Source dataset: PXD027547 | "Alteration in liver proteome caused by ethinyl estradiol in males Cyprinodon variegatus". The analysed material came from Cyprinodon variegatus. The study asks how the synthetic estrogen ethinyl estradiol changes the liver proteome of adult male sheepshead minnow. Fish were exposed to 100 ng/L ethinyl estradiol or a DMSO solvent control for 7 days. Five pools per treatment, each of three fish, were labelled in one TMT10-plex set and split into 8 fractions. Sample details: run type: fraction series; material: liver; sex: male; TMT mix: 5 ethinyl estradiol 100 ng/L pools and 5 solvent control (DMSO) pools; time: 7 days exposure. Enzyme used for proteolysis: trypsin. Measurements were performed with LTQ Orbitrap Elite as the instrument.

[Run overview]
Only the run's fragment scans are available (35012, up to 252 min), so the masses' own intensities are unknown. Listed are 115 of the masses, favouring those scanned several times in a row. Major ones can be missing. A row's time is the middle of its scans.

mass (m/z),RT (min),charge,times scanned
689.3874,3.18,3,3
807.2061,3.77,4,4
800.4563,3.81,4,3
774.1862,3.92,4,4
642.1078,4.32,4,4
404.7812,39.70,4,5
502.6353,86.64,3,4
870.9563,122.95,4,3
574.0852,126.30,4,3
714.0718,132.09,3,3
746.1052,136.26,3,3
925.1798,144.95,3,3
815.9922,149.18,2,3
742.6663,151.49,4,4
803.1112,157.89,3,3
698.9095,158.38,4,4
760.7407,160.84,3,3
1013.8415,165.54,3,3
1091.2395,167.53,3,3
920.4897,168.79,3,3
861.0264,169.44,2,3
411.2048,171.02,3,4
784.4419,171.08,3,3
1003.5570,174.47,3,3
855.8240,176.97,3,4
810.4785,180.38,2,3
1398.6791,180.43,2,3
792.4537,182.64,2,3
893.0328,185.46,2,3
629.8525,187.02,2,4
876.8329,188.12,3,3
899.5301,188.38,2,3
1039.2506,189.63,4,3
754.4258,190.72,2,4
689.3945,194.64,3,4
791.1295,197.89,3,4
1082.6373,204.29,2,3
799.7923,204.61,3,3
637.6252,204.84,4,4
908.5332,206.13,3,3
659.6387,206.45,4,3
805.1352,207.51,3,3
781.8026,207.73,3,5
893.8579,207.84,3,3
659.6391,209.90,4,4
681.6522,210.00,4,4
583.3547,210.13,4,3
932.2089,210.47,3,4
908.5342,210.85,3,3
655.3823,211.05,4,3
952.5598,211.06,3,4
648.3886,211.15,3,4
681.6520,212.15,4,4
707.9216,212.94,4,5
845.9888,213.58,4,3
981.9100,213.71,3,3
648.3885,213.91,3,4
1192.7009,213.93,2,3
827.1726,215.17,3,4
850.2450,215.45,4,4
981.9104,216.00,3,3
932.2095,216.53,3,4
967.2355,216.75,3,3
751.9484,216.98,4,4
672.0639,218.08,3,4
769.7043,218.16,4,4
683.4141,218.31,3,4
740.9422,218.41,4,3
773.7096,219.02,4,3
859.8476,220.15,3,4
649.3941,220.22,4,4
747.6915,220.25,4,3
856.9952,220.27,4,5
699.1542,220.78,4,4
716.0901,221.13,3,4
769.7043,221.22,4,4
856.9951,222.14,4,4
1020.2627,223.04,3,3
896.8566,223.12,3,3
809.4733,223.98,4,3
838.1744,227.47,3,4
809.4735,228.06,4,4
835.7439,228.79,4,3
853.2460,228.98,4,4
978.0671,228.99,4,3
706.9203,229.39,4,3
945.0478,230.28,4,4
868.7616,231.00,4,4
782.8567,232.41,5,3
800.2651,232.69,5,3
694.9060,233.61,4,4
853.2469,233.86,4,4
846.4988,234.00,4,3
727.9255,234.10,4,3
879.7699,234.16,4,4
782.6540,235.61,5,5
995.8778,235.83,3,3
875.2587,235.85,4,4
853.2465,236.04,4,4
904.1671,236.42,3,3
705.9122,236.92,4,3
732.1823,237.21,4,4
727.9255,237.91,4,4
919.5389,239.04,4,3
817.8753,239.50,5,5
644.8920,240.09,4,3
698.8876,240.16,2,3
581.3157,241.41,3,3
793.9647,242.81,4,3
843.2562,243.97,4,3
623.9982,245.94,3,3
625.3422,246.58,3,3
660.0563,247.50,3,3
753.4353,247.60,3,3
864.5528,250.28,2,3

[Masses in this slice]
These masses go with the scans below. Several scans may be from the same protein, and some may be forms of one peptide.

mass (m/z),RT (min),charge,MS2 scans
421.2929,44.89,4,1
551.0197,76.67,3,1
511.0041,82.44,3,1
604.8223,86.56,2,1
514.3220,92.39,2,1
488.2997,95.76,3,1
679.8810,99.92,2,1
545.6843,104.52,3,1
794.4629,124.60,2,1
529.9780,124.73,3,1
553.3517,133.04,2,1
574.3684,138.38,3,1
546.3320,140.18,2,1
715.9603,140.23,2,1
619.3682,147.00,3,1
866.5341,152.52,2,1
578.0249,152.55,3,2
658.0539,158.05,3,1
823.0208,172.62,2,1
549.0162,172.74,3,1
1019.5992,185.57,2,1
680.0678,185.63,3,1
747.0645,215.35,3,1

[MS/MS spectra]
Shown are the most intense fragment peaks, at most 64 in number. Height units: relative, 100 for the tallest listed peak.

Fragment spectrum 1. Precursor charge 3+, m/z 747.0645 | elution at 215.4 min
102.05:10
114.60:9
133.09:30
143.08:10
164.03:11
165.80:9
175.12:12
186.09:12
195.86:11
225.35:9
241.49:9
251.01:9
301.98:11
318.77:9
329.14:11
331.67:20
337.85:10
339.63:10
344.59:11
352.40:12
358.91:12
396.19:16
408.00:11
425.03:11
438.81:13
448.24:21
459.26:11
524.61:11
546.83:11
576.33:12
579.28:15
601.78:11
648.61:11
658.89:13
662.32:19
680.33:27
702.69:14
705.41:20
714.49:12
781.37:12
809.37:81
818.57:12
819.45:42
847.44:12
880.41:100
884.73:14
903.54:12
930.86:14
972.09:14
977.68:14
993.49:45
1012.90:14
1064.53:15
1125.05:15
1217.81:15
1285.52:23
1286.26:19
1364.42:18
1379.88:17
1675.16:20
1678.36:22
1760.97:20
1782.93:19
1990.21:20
Rank 1: (+229.16)-MSMTEALAAATINAAFALGR
Conf.: 0.99
Marked peaks: imm E = 102.05; y1 = 175.12; b2 = 448.24; b3 = 579.28; b4-H2O = 662.32; b4 = 680.33; y7 = 705.41; b5 = 809.37; y8 = 819.45; b6 = 880.41; b7 = 993.49; b8 = 1064.53

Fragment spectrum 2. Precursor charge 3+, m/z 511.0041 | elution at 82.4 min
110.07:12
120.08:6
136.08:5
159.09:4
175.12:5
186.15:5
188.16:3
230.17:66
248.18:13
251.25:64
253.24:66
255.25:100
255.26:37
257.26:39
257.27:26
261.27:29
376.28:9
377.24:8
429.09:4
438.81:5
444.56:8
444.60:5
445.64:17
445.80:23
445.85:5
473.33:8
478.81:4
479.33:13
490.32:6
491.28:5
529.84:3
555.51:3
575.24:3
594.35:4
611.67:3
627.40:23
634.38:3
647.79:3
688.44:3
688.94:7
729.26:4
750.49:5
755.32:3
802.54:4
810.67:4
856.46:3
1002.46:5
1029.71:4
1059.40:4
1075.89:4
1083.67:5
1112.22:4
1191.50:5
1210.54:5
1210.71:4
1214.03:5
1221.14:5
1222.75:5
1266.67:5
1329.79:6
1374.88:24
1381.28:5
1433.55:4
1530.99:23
Rank 1: (+229.16)-FIGK(+229.16)PGPK(+229.16)
Conf.: 0.70
Competing matches: other (0.30)
Marked peaks: imm F = 120.08; whole tag = 230.17; y1 = 376.28; b1 = 377.24; y2 = 473.33; b2 = 490.32; b6++ = 529.84; y4 = 627.40; prec = 1530.99

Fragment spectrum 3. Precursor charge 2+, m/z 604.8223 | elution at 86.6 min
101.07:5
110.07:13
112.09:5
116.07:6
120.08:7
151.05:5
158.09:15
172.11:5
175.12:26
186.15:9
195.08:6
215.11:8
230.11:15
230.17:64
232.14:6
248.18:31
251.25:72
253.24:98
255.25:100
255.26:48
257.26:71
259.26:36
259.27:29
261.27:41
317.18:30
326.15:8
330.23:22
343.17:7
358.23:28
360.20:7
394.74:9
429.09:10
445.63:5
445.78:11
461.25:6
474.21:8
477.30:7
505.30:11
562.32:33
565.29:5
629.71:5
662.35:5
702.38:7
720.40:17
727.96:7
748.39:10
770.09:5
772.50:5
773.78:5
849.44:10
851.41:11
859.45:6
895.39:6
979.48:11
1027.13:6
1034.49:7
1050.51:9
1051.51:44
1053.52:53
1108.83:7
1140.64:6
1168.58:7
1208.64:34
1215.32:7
Rank 1: (+229.16)-QFGWTQGR
Conf.: 0.99
Marked peaks: imm Q = 101.07; imm R-NH3 = 112.09; imm F = 120.08; y1-NH3 = 158.09; y1 = 175.12; y2-NH3 = 215.11; whole tag = 230.17; y2 = 232.14; a1 = 330.23; y3-NH3 = 343.17; b1 = 358.23; y3 = 360.20; y4 = 461.25; a2 = 477.30; b2 = 505.30; b3 = 562.32; a4 = 720.40; b4 = 748.39; b5 = 849.44; y7 = 851.41; prec = 1208.64

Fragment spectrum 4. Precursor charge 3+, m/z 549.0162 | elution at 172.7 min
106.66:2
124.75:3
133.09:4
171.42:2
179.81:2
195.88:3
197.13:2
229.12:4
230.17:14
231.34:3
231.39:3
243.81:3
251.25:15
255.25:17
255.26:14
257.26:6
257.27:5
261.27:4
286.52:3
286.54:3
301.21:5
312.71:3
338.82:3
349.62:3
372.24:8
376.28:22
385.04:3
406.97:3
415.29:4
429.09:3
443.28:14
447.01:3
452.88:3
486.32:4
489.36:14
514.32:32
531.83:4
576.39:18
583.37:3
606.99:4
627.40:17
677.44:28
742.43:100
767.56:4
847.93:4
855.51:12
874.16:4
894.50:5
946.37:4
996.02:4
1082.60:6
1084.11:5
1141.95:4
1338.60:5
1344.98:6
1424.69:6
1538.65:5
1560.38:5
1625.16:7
Rank 1: (+229.16)-AAAALDLLTSLK(+229.16)
Conf.: 0.99
Marked peaks: LD internal = 229.12; whole tag = 230.17; b1 = 301.21; b2 = 372.24; y1 = 376.28; a3 = 415.29; b3 = 443.28; a4 = 486.32; y2 = 489.36; b4 = 514.32; y3 = 576.39; b5 = 627.40; y4 = 677.44; b6 = 742.43; b7 = 855.51

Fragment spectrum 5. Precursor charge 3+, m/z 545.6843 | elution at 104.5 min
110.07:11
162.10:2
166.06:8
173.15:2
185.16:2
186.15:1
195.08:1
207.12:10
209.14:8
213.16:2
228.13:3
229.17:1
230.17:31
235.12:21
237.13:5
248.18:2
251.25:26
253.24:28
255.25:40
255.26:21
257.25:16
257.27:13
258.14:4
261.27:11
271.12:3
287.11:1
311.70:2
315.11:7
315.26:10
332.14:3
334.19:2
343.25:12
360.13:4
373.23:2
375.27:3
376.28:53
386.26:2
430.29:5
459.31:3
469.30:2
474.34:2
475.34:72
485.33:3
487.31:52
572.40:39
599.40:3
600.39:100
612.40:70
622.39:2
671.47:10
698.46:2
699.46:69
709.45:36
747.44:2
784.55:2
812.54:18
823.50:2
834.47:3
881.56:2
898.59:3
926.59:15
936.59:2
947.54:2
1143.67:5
Rank 1: (+229.16)-ISGIVLNPHVK(+229.16)
Conf.: 0.99
Marked peaks: imm H = 110.07; IV-CO internal = 185.16; PH-CO internal = 207.12; HV-CO internal = 209.14; IV internal = 213.16; LN internal = 228.13; whole tag = 230.17; PH internal = 235.12; HV internal = 237.13; SGI internal = 258.14; a1 = 315.26; PHV internal = 334.19; b1 = 343.25; y1 = 376.28; b2 = 430.29; a3 = 459.31; b3-H2O = 469.30; y2 = 475.34; b3 = 487.31; a4 = 572.40; b4 = 600.39; y3 = 612.40; a5 = 671.47; b5 = 699.46; y4 = 709.45; a6 = 784.55; b6 = 812.54; y5 = 823.50; a7 = 898.59; b7 = 926.59; y6 = 936.59; b9-NH3 = 1143.67

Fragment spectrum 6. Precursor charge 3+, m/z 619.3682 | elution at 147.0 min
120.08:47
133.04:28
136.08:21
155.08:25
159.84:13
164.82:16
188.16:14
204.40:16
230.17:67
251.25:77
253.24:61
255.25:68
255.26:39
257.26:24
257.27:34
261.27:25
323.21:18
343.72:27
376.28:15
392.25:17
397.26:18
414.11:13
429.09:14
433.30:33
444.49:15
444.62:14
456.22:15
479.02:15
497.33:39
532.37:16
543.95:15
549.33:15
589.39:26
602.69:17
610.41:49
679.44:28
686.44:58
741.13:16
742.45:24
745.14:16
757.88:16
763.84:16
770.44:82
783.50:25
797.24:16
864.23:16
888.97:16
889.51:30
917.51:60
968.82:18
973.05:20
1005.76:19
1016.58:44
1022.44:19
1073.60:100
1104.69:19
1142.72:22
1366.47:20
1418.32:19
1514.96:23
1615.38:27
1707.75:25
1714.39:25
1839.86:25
Rank 1: (+229.16)-GPILC(+57.02)FVGPPGVGK(+229.16)
Conf.: 0.99
Marked peaks: imm F = 120.08; imm C(cam) = 133.04; whole tag = 230.17; y5++ = 343.72; y1 = 376.28; y6++ = 392.25; y2 = 433.30; b3 = 497.33; y3 = 532.37; y4 = 589.39; b4 = 610.41; y5 = 686.44; a5 = 742.45; b5 = 770.44; y6 = 783.50; a6 = 889.51; b6 = 917.51; b7 = 1016.58; b8 = 1073.60

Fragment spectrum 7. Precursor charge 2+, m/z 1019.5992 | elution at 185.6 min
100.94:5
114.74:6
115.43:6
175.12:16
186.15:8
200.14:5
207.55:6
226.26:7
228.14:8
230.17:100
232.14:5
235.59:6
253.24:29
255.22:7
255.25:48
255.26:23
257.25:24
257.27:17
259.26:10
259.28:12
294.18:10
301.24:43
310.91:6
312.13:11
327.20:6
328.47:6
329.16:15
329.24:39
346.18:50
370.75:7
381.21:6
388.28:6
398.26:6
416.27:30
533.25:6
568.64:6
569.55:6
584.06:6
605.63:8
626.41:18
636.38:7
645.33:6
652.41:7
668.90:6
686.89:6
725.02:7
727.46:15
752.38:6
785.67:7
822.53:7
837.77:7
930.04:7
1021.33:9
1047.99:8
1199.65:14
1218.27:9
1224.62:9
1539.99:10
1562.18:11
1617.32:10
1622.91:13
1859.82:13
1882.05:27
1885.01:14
Rank 1: (+229.16)-VSPLTINLINVLADNGR
Conf.: 0.99
Marked peaks: y1 = 175.12; whole tag = 230.17; y2 = 232.14; a1 = 301.24; INV internal = 327.20; y3-NH3 = 329.16; b1 = 329.24; y3 = 346.18; a2 = 388.28; b2-H2O = 398.26; b2 = 416.27; b4 = 626.41; y6 = 645.33; PLTINL internal = 652.41; b5 = 727.46; b6-H2O = 822.53; y15 = 1622.91

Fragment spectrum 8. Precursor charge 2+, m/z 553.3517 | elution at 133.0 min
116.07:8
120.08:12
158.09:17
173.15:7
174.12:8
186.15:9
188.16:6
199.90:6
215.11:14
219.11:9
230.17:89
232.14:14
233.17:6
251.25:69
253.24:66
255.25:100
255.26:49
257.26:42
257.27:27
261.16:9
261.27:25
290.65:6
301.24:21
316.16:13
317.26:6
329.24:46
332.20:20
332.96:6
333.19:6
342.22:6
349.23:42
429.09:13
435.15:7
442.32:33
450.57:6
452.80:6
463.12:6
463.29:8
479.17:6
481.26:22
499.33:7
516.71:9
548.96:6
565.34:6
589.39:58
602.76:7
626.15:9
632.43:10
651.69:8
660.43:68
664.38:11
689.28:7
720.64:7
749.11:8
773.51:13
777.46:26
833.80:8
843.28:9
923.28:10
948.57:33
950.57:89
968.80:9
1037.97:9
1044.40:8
Rank 1: (+229.16)-VLFALTGR
Conf.: 0.99
Marked peaks: imm F = 120.08; y1-NH3 = 158.09; y2-NH3 = 215.11; whole tag = 230.17; y2 = 232.14; a1 = 301.24; y3-NH3 = 316.16; b1 = 329.24; LFA internal = 332.20; y3 = 333.19; b2 = 442.32; b3 = 589.39; a4 = 632.43; b4 = 660.43; y6 = 664.38; b5 = 773.51; y7 = 777.46

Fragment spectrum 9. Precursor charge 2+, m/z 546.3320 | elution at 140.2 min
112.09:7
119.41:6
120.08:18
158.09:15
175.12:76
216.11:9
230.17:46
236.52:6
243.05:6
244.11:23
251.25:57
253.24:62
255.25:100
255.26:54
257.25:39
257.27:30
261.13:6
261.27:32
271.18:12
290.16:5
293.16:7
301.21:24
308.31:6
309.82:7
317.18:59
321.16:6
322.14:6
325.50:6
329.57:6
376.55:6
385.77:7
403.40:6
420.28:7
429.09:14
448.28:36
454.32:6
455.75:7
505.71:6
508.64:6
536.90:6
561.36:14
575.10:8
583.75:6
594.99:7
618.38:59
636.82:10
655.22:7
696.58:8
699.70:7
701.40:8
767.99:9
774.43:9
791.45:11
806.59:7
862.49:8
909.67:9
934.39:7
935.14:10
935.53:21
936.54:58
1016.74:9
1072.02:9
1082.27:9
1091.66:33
Rank 1: (+229.16)-AFIGWLR
Conf.: 0.90
Marked peaks: imm R-NH3 = 112.09; imm F = 120.08; y1-NH3 = 158.09; y1 = 175.12; whole tag = 230.17; y2-NH3 = 271.18; b1 = 301.21; a2 = 420.28; b2 = 448.28; b3 = 561.36; b4 = 618.38; y6-NH3 = 774.43; y6 = 791.45; prec = 1091.66

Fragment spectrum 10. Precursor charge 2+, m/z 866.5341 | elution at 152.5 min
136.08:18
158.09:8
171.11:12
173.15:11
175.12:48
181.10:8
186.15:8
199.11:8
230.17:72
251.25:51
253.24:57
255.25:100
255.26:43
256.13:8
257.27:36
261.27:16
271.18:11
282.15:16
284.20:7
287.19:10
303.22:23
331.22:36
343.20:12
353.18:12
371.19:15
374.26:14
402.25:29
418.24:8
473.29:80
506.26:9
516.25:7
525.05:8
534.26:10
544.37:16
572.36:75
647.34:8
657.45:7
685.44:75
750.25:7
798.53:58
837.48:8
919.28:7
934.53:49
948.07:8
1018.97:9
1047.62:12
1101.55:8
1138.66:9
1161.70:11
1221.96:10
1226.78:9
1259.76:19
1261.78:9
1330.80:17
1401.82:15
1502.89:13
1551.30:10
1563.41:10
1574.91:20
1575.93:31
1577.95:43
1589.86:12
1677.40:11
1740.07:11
Rank 1: (+229.16)-TAAVLLPTTAYILR
Conf.: 0.99
Marked peaks: imm Y = 136.08; y1-NH3 = 158.09; AV internal = 171.11; y1 = 175.12; PT-H2O internal = 181.10; PT internal = 199.11; whole tag = 230.17; y2-NH3 = 271.18; AVL internal = 284.20; a1 = 303.22; b1 = 331.22; PTTA internal = 371.19; a2 = 374.26; b2 = 402.25; b3 = 473.29; PTTAY internal = 534.26; a4 = 544.37; b4 = 572.36; PTTAYI internal = 647.34; a5 = 657.45; b5 = 685.44; b6 = 798.53; y7 = 837.48; y8 = 934.53; y9 = 1047.62; y11 = 1259.76; y12 = 1330.80

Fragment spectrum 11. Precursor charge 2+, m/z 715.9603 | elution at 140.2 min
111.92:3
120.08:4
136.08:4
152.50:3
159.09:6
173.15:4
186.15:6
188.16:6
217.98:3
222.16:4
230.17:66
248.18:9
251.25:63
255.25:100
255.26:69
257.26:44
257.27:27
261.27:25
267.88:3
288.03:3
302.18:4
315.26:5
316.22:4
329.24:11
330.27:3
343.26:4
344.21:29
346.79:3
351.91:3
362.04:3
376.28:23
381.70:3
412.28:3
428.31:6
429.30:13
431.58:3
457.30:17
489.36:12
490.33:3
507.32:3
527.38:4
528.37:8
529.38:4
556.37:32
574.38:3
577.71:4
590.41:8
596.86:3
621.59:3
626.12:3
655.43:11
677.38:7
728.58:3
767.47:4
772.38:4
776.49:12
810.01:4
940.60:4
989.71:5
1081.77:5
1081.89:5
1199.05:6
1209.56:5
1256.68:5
Rank 1: (+229.16)-NLVVWTIK(+229.16)
Conf.: 0.99
Marked peaks: imm W = 159.09; whole tag = 230.17; a1 = 316.22; b1 = 344.21; y1 = 376.28; a2 = 429.30; b2 = 457.30; y2 = 489.36; a3 = 528.37; b3 = 556.37; y3 = 590.41; b4 = 655.43; y4 = 776.49

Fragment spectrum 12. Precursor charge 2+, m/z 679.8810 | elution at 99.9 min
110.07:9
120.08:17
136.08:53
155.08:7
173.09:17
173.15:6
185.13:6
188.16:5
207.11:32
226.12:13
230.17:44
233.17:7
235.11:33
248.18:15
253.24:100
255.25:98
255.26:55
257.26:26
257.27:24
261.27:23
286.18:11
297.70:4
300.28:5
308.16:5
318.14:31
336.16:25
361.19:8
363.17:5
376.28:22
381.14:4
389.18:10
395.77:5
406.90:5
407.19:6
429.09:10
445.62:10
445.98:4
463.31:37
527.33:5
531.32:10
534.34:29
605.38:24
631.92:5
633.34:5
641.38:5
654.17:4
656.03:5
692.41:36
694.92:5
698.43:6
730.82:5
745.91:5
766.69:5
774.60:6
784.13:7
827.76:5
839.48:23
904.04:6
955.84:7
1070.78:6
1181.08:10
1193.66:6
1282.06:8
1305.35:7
Rank 1: YATALFSAASK(+229.16)
Conf.: 0.99
Marked peaks: imm F = 120.08; imm Y = 136.08; a2 = 207.11; whole tag = 230.17; b2 = 235.11; TAL internal = 286.18; a3 = 308.16; b3-H2O = 318.14; b3 = 336.16; y1 = 376.28; b4-H2O = 389.18; b4 = 407.19; y2 = 463.31; y3 = 534.34; y4 = 605.38; y5 = 692.41; y6 = 839.48

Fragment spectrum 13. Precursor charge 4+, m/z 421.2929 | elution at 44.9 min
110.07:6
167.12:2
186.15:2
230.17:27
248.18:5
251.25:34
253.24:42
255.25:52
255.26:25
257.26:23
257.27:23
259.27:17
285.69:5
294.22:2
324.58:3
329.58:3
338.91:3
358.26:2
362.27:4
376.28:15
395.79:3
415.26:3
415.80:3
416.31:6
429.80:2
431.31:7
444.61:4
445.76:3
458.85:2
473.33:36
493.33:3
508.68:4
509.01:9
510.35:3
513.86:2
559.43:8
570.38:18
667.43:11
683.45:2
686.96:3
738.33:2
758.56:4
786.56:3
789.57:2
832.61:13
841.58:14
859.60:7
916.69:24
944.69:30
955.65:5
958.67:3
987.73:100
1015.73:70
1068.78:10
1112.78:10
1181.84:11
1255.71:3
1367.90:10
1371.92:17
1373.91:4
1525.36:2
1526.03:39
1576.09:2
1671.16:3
Rank 1: (+229.16)-K(+229.16)K(+229.16)APPPK(+229.16)
Conf.: 0.99
Marked peaks: whole tag = 230.17; y3++ = 285.69; b1++ = 294.22; y1-H2O = 358.26; y1 = 376.28; y2 = 473.33; a1 = 559.43; y3 = 570.38; y4 = 667.43; prec++ = 841.58; a2 = 916.69; b2 = 944.69; a3 = 987.73; b3 = 1015.73; b4 = 1112.78

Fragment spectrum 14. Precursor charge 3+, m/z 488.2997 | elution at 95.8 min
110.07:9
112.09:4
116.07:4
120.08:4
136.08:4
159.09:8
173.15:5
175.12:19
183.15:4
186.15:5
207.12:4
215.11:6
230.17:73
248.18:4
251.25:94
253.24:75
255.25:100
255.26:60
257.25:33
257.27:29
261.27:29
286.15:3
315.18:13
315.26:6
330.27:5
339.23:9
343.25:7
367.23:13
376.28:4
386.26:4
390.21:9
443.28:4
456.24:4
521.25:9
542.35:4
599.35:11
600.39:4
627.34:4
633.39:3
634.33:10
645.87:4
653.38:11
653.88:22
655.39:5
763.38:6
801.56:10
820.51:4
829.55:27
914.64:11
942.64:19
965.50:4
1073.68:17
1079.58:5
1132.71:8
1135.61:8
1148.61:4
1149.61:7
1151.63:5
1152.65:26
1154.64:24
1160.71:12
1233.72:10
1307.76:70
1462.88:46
Rank 1: (+229.16)-LK(+229.16)ELMSAGR
Conf.: 0.90
Marked peaks: imm R-NH3 = 112.09; y1 = 175.12; y2-NH3 = 215.11; whole tag = 230.17; y3-NH3 = 286.15; a1 = 315.26; b1 = 343.25; y4 = 390.21; y5 = 521.25; y6 = 634.33; y7 = 763.38; a3 = 801.56; b3 = 829.55; a4 = 914.64; b4 = 942.64; b5 = 1073.68; a6 = 1132.71; b6 = 1160.71; prec = 1462.88

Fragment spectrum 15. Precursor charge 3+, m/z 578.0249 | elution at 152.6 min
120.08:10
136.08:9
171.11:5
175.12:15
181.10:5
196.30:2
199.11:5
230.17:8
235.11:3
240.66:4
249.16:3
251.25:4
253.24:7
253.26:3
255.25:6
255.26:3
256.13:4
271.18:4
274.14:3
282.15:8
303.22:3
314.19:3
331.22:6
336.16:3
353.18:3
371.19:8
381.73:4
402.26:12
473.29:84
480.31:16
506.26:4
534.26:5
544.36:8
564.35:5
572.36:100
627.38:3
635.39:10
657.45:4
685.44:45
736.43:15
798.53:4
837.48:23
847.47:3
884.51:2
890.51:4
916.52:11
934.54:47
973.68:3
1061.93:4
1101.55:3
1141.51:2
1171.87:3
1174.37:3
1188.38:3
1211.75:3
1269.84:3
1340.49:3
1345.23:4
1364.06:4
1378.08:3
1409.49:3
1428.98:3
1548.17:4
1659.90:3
Same neutral mass as scan 10, at another charge and at about the same time. Shared peaks include scan 10's b2, b3, b4, b5, b6, y1, y7 and y8.
Rank 1: (+229.16)-TAAVLLPTTAYILR
Conf.: 0.99
Marked peaks: imm Y = 136.08; AV internal = 171.11; y1 = 175.12; PT-H2O internal = 181.10; PT internal = 199.11; whole tag = 230.17; AY internal = 235.11; TTA-H2O internal = 256.13; y2-NH3 = 271.18; TTA internal = 274.14; a1 = 303.22; b1 = 331.22; TAY internal = 336.16; PTTA internal = 371.19; b2 = 402.26; b3 = 473.29; PTTAY internal = 534.26; a4 = 544.36; y4 = 564.35; b4 = 572.36; y5 = 635.39; a5 = 657.45; b5 = 685.44; y6 = 736.43; b6 = 798.53; y7 = 837.48; y8-H2O = 916.52; y8 = 934.54

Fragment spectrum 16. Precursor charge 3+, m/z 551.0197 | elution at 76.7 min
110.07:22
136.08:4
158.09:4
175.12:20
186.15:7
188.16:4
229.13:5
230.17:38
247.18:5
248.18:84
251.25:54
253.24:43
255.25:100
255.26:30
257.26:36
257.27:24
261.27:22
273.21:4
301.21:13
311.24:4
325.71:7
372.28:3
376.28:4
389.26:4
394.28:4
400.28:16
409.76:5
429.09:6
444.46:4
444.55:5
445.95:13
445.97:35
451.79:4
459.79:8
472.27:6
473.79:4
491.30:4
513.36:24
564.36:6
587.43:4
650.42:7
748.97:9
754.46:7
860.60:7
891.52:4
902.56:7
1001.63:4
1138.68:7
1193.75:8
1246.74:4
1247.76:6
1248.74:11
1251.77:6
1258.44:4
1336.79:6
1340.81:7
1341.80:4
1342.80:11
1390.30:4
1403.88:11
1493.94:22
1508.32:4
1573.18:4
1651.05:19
Rank 1: (+229.16)-LGLGLDHK(+229.16)IAR
Conf.: 0.25
Competing matches: other (0.75)
Marked peaks: imm H = 110.07; y1-NH3 = 158.09; y1 = 175.12; y2-NH3 = 229.13; whole tag = 230.17; a2 = 372.28; b2 = 400.28; b3 = 513.36; y8 = 1138.68; y9 = 1251.77; prec = 1651.05

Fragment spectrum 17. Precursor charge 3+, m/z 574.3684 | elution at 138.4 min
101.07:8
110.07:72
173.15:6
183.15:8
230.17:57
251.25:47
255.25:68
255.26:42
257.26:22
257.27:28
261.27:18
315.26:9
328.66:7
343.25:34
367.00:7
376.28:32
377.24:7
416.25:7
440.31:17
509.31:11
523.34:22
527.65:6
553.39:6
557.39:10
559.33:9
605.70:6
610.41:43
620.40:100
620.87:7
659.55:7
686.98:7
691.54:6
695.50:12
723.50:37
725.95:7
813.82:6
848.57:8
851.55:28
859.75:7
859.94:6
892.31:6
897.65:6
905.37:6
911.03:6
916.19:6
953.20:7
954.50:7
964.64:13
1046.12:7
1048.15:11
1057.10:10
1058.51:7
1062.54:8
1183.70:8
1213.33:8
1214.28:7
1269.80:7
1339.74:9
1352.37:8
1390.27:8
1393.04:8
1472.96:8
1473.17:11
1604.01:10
Rank 1: (+229.16)-LPLGLQLHPFK(+229.16)
Conf.: 0.99
Marked peaks: imm Q = 101.07; imm H = 110.07; whole tag = 230.17; a1 = 315.26; b1 = 343.25; y1 = 376.28; b2 = 440.31; PLGLQ internal = 509.31; y2 = 523.34; b3 = 553.39; b4 = 610.41; y3 = 620.40; a5 = 695.50; b5 = 723.50; b6 = 851.55; b7 = 964.64

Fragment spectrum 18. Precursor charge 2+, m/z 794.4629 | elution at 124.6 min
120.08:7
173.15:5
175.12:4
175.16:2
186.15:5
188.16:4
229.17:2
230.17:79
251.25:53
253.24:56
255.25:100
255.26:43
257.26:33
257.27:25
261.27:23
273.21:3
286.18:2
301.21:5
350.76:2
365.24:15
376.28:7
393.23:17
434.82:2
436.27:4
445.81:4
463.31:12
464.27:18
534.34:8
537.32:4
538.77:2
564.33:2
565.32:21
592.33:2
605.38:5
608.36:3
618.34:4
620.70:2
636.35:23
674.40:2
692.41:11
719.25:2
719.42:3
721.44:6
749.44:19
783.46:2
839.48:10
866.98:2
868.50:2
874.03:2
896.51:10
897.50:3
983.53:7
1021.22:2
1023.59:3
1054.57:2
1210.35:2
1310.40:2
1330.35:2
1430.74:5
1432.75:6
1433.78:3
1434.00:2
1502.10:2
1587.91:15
Relative to scan 12, the neutral mass is about 229.16 Da heavier. The peaks in common include that scan's y1, y2, y3, y4, y5 and y6. Moved by the same mass: that scan's b2 to 464.27, b3 to 565.32, b4 to 636.35.
Rank 1: (+229.16)-YATALFSAASK(+229.16)
Conf.: 0.99
Marked peaks: imm F = 120.08; whole tag = 230.17; TAL internal = 286.18; a1 = 365.24; y1 = 376.28; b1 = 393.23; a2 = 436.27; y2 = 463.31; b2 = 464.27; y3 = 534.34; a3 = 537.32; b3 = 565.32; y4 = 605.38; a4 = 608.36; b4-H2O = 618.34; b4 = 636.35; y5-H2O = 674.40; y5 = 692.41; a5 = 721.44; b5 = 749.44; y6 = 839.48; b6 = 896.51; b7 = 983.53; b8 = 1054.57; prec = 1587.91

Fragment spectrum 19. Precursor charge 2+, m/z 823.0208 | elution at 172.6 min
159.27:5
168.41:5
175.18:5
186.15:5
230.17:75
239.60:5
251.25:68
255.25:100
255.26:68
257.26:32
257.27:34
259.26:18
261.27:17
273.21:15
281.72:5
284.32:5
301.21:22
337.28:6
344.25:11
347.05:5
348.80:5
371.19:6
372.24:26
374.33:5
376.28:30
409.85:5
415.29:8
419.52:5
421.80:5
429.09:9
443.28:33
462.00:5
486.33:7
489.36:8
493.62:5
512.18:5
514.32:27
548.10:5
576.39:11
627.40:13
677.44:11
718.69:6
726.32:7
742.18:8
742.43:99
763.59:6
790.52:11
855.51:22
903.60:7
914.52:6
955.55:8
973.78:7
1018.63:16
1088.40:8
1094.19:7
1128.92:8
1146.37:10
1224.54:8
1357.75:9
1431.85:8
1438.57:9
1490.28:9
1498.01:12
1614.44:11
Same neutral mass as scan 4, in a different charge state and at about the same time. The peaks in common include scan 4's b4, b5, b6, b7, y1, y2, y3 and y4.
Rank 1: (+229.16)-AAAALDLLTSLK(+229.16)
Conf.: 0.99
Marked peaks: whole tag = 230.17; a1 = 273.21; b1 = 301.21; a2 = 344.25; AALD internal = 371.19; b2 = 372.24; y1 = 376.28; a3 = 415.29; b3 = 443.28; a4 = 486.33; y2 = 489.36; b4 = 514.32; y3 = 576.39; b5 = 627.40; y4 = 677.44; b6 = 742.43; y5 = 790.52; b7 = 855.51; y6 = 903.60; y7 = 1018.63

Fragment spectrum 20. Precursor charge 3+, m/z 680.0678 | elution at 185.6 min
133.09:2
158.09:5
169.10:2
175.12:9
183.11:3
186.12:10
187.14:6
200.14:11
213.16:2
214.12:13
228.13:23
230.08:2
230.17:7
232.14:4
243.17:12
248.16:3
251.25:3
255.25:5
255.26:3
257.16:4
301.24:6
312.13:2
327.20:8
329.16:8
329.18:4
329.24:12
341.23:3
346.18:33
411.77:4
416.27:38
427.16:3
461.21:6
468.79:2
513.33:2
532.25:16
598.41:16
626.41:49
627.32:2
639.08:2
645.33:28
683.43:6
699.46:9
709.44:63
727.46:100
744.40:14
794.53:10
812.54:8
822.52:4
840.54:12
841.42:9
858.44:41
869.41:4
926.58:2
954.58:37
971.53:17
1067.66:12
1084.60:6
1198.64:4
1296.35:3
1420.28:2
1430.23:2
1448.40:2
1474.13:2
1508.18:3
The same neutral mass as scan 7, in a different charge state and at about the same time. The peaks in common include that scan's b1, b2, b4, b5, y1, y2, y3 and y6.
Rank 1: (+229.16)-VSPLTINLINVLADNGR
Conf.: 0.99
Marked peaks: y1-NH3 = 158.09; y1 = 175.12; NV-CO internal = 186.12; IN-CO internal = 200.14; VL internal = 213.16; NV internal = 214.12; IN internal = 228.13; DN internal = 230.08; whole tag = 230.17; y2 = 232.14; a1 = 301.24; INV internal = 327.20; y3-NH3 = 329.16; TIN internal = 329.18; b1 = 329.24; y3 = 346.18; b2 = 416.27; y4 = 461.21; b3 = 513.33; y5 = 532.25; a4 = 598.41; b4 = 626.41; y6-H2O = 627.32; y6 = 645.33; a5 = 699.46; b5-H2O = 709.44; b5 = 727.46; y7 = 744.40; b6-H2O = 822.52; b6 = 840.54; y8-NH3 = 841.42; y8 = 858.44; a7 = 926.58; b7 = 954.58; y9 = 971.53; y10 = 1084.60

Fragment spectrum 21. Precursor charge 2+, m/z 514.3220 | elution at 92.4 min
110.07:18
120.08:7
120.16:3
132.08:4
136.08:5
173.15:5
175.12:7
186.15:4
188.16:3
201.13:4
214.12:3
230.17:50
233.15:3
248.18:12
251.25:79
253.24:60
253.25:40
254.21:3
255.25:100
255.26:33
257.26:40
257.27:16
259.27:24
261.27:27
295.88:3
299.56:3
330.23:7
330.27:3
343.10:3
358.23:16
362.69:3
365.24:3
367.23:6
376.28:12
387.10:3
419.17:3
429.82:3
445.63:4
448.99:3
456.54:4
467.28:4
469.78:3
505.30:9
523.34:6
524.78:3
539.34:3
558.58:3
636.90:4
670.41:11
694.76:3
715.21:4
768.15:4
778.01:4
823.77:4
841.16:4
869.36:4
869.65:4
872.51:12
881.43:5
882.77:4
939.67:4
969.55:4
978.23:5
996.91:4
Rank 1: none found

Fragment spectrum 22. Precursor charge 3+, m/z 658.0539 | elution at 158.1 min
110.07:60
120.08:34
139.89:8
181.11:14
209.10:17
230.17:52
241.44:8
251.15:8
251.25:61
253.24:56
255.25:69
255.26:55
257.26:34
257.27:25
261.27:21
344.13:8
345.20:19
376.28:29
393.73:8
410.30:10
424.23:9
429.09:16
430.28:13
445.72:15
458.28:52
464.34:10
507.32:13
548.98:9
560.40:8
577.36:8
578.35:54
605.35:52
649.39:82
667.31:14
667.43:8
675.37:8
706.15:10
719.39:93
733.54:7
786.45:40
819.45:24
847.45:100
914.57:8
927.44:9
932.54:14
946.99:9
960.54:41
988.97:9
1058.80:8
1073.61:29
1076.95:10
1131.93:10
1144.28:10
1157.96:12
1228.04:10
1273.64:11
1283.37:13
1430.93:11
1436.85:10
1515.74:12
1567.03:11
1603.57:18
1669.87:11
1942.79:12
Rank 1: (+229.16)-DLFNQLLIHAAMK(+229.16)
Conf.: 0.99
Marked peaks: imm H = 110.07; imm F = 120.08; HA-CO internal = 181.11; HA internal = 209.10; whole tag = 230.17; IH internal = 251.15; b1 = 345.20; y1 = 376.28; y5++ = 393.73; a2 = 430.28; b2 = 458.28; y2 = 507.32; a3 = 577.36; y3 = 578.35; b3 = 605.35; y4 = 649.39; b4 = 719.39; y5 = 786.45; b5 = 847.45; a6 = 932.54; b6 = 960.54

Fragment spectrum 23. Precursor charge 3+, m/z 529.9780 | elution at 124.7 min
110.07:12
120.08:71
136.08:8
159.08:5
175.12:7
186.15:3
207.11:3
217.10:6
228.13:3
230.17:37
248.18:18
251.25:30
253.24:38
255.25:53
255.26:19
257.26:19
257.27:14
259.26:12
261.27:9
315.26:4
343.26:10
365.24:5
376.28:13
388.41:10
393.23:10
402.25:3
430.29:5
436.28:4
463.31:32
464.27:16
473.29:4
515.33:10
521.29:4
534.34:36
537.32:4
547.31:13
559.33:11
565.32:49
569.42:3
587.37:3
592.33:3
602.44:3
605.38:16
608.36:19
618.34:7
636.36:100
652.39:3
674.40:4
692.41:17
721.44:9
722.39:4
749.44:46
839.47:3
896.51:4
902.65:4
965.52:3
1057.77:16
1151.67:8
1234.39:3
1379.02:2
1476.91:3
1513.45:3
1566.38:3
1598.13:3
The same neutral mass as scan 18, in a different charge state and at about the same time. Recurring here: that scan's b5, b6, y1, y2, y3, y4, y5 and y6.
Rank 1: (+229.16)-YATALFSAASK(+229.16)
Conf.: 0.99
Marked peaks: imm F = 120.08; imm Y = 136.08; SA internal = 159.08; whole tag = 230.17; a1 = 365.24; y1 = 376.28; b1 = 393.23; a2 = 436.28; y2 = 463.31; b2 = 464.27; y3 = 534.34; a3 = 537.32; b3-H2O = 547.31; b3 = 565.32; y4-H2O = 587.37; y4 = 605.38; a4 = 608.36; b4-H2O = 618.34; b4 = 636.36; y5-H2O = 674.40; y5 = 692.41; a5 = 721.44; b5 = 749.44; y6 = 839.47; b6 = 896.51; b7-H2O = 965.52

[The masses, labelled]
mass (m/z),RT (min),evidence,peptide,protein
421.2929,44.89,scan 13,(+229.16)-K(+229.16)K(+229.16)APPPK(+229.16),Nucleolin (A0A3Q2CX89)
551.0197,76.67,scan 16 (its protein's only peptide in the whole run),(+229.16)-LGLGLDHK(+229.16)IAR (only a guess),"F-box protein 41 (A0A3Q2DW38), if the peptide is right (rests on one peptide)"
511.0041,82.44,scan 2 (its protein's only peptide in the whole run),(+229.16)-FIGK(+229.16)PGPK(+229.16) (uncertain),"Iron-responsive element-binding protein 2 (A0A3Q2FRN0), if the peptide is right (rests on one peptide)"
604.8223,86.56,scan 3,(+229.16)-QFGWTQGR,Large ribosomal subunit protein uL22 (A0A3Q2DDY3)
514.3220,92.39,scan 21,no label,-
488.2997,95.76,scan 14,(+229.16)-LK(+229.16)ELMSAGR,Probable imidazolonepropionase (A0A3Q2FY18)
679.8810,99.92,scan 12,YATALFSAASK(+229.16),"ATP synthase peripheral stalk subunit OSCP, mitochondrial (A0A3Q2D994)"
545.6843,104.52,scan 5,(+229.16)-ISGIVLNPHVK(+229.16),"ATP synthase peripheral stalk subunit OSCP, mitochondrial (A0A3Q2D994)"
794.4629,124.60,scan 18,(+229.16)-YATALFSAASK(+229.16),"ATP synthase peripheral stalk subunit OSCP, mitochondrial (A0A3Q2D994)"
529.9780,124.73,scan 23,(+229.16)-YATALFSAASK(+229.16),"ATP synthase peripheral stalk subunit OSCP, mitochondrial (A0A3Q2D994)"
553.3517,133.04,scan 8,(+229.16)-VLFALTGR,AP-1 complex subunit mu-2 (A0A3Q2EE68)
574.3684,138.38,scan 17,(+229.16)-LPLGLQLHPFK(+229.16),"SEC24 homolog A, COPII coat complex component (A0A3Q2DK76)"
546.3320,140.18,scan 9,(+229.16)-AFIGWLR,"SEC24 homolog A, COPII coat complex component (A0A3Q2DK76)"
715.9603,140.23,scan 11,(+229.16)-NLVVWTIK(+229.16),AP-1 complex subunit mu-2 (A0A3Q2EE68)
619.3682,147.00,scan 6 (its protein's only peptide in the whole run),(+229.16)-GPILC(+57.02)FVGPPGVGK(+229.16),LONP2 (rests on one peptide)
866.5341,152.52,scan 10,(+229.16)-TAAVLLPTTAYILR,Probable imidazolonepropionase (A0A3Q2FY18)
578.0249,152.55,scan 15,(+229.16)-TAAVLLPTTAYILR,Probable imidazolonepropionase (A0A3Q2FY18)
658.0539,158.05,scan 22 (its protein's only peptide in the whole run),(+229.16)-DLFNQLLIHAAMK(+229.16),Tetratricopeptide repeat protein 38 (A0A3Q2D021) (rests on one peptide)
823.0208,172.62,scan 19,(+229.16)-AAAALDLLTSLK(+229.16),Probable imidazolonepropionase (A0A3Q2FY18)
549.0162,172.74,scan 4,(+229.16)-AAAALDLLTSLK(+229.16),Probable imidazolonepropionase (A0A3Q2FY18)
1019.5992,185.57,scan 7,(+229.16)-VSPLTINLINVLADNGR,"ATP synthase peripheral stalk subunit OSCP, mitochondrial (A0A3Q2D994)"
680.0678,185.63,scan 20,(+229.16)-VSPLTINLINVLADNGR,"ATP synthase peripheral stalk subunit OSCP, mitochondrial (A0A3Q2D994)"
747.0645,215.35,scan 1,(+229.16)-MSMTEALAAATINAAFALGR,Probable imidazolonepropionase (A0A3Q2FY18)

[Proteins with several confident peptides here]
- Scans 1, 4, 10, 14, 15 and 19: 4 peptides of Probable imidazolonepropionase (A0A3Q2FY18). These scans cover residues 128-139, 188-196, 273-286 and 330-349 of its 400 residues.
- Scans 5, 7, 12, 18, 20 and 23: 3 peptides of ATP synthase peripheral stalk subunit OSCP, mitochondrial (A0A3Q2D994). These scans cover residues 38-48, 71-81 and 98-114 of its 209 residues.
- Scans 8 and 11: 2 peptides of AP-1 complex subunit mu-2 (A0A3Q2EE68). These scans cover residues 218-225 and 339-346 of its 427 residues.
- Scans 9 and 17: 2 peptides of SEC24 homolog A, COPII coat complex component (A0A3Q2DK76). These scans cover residues 458-468 and 1091-1097 of its 1147 residues.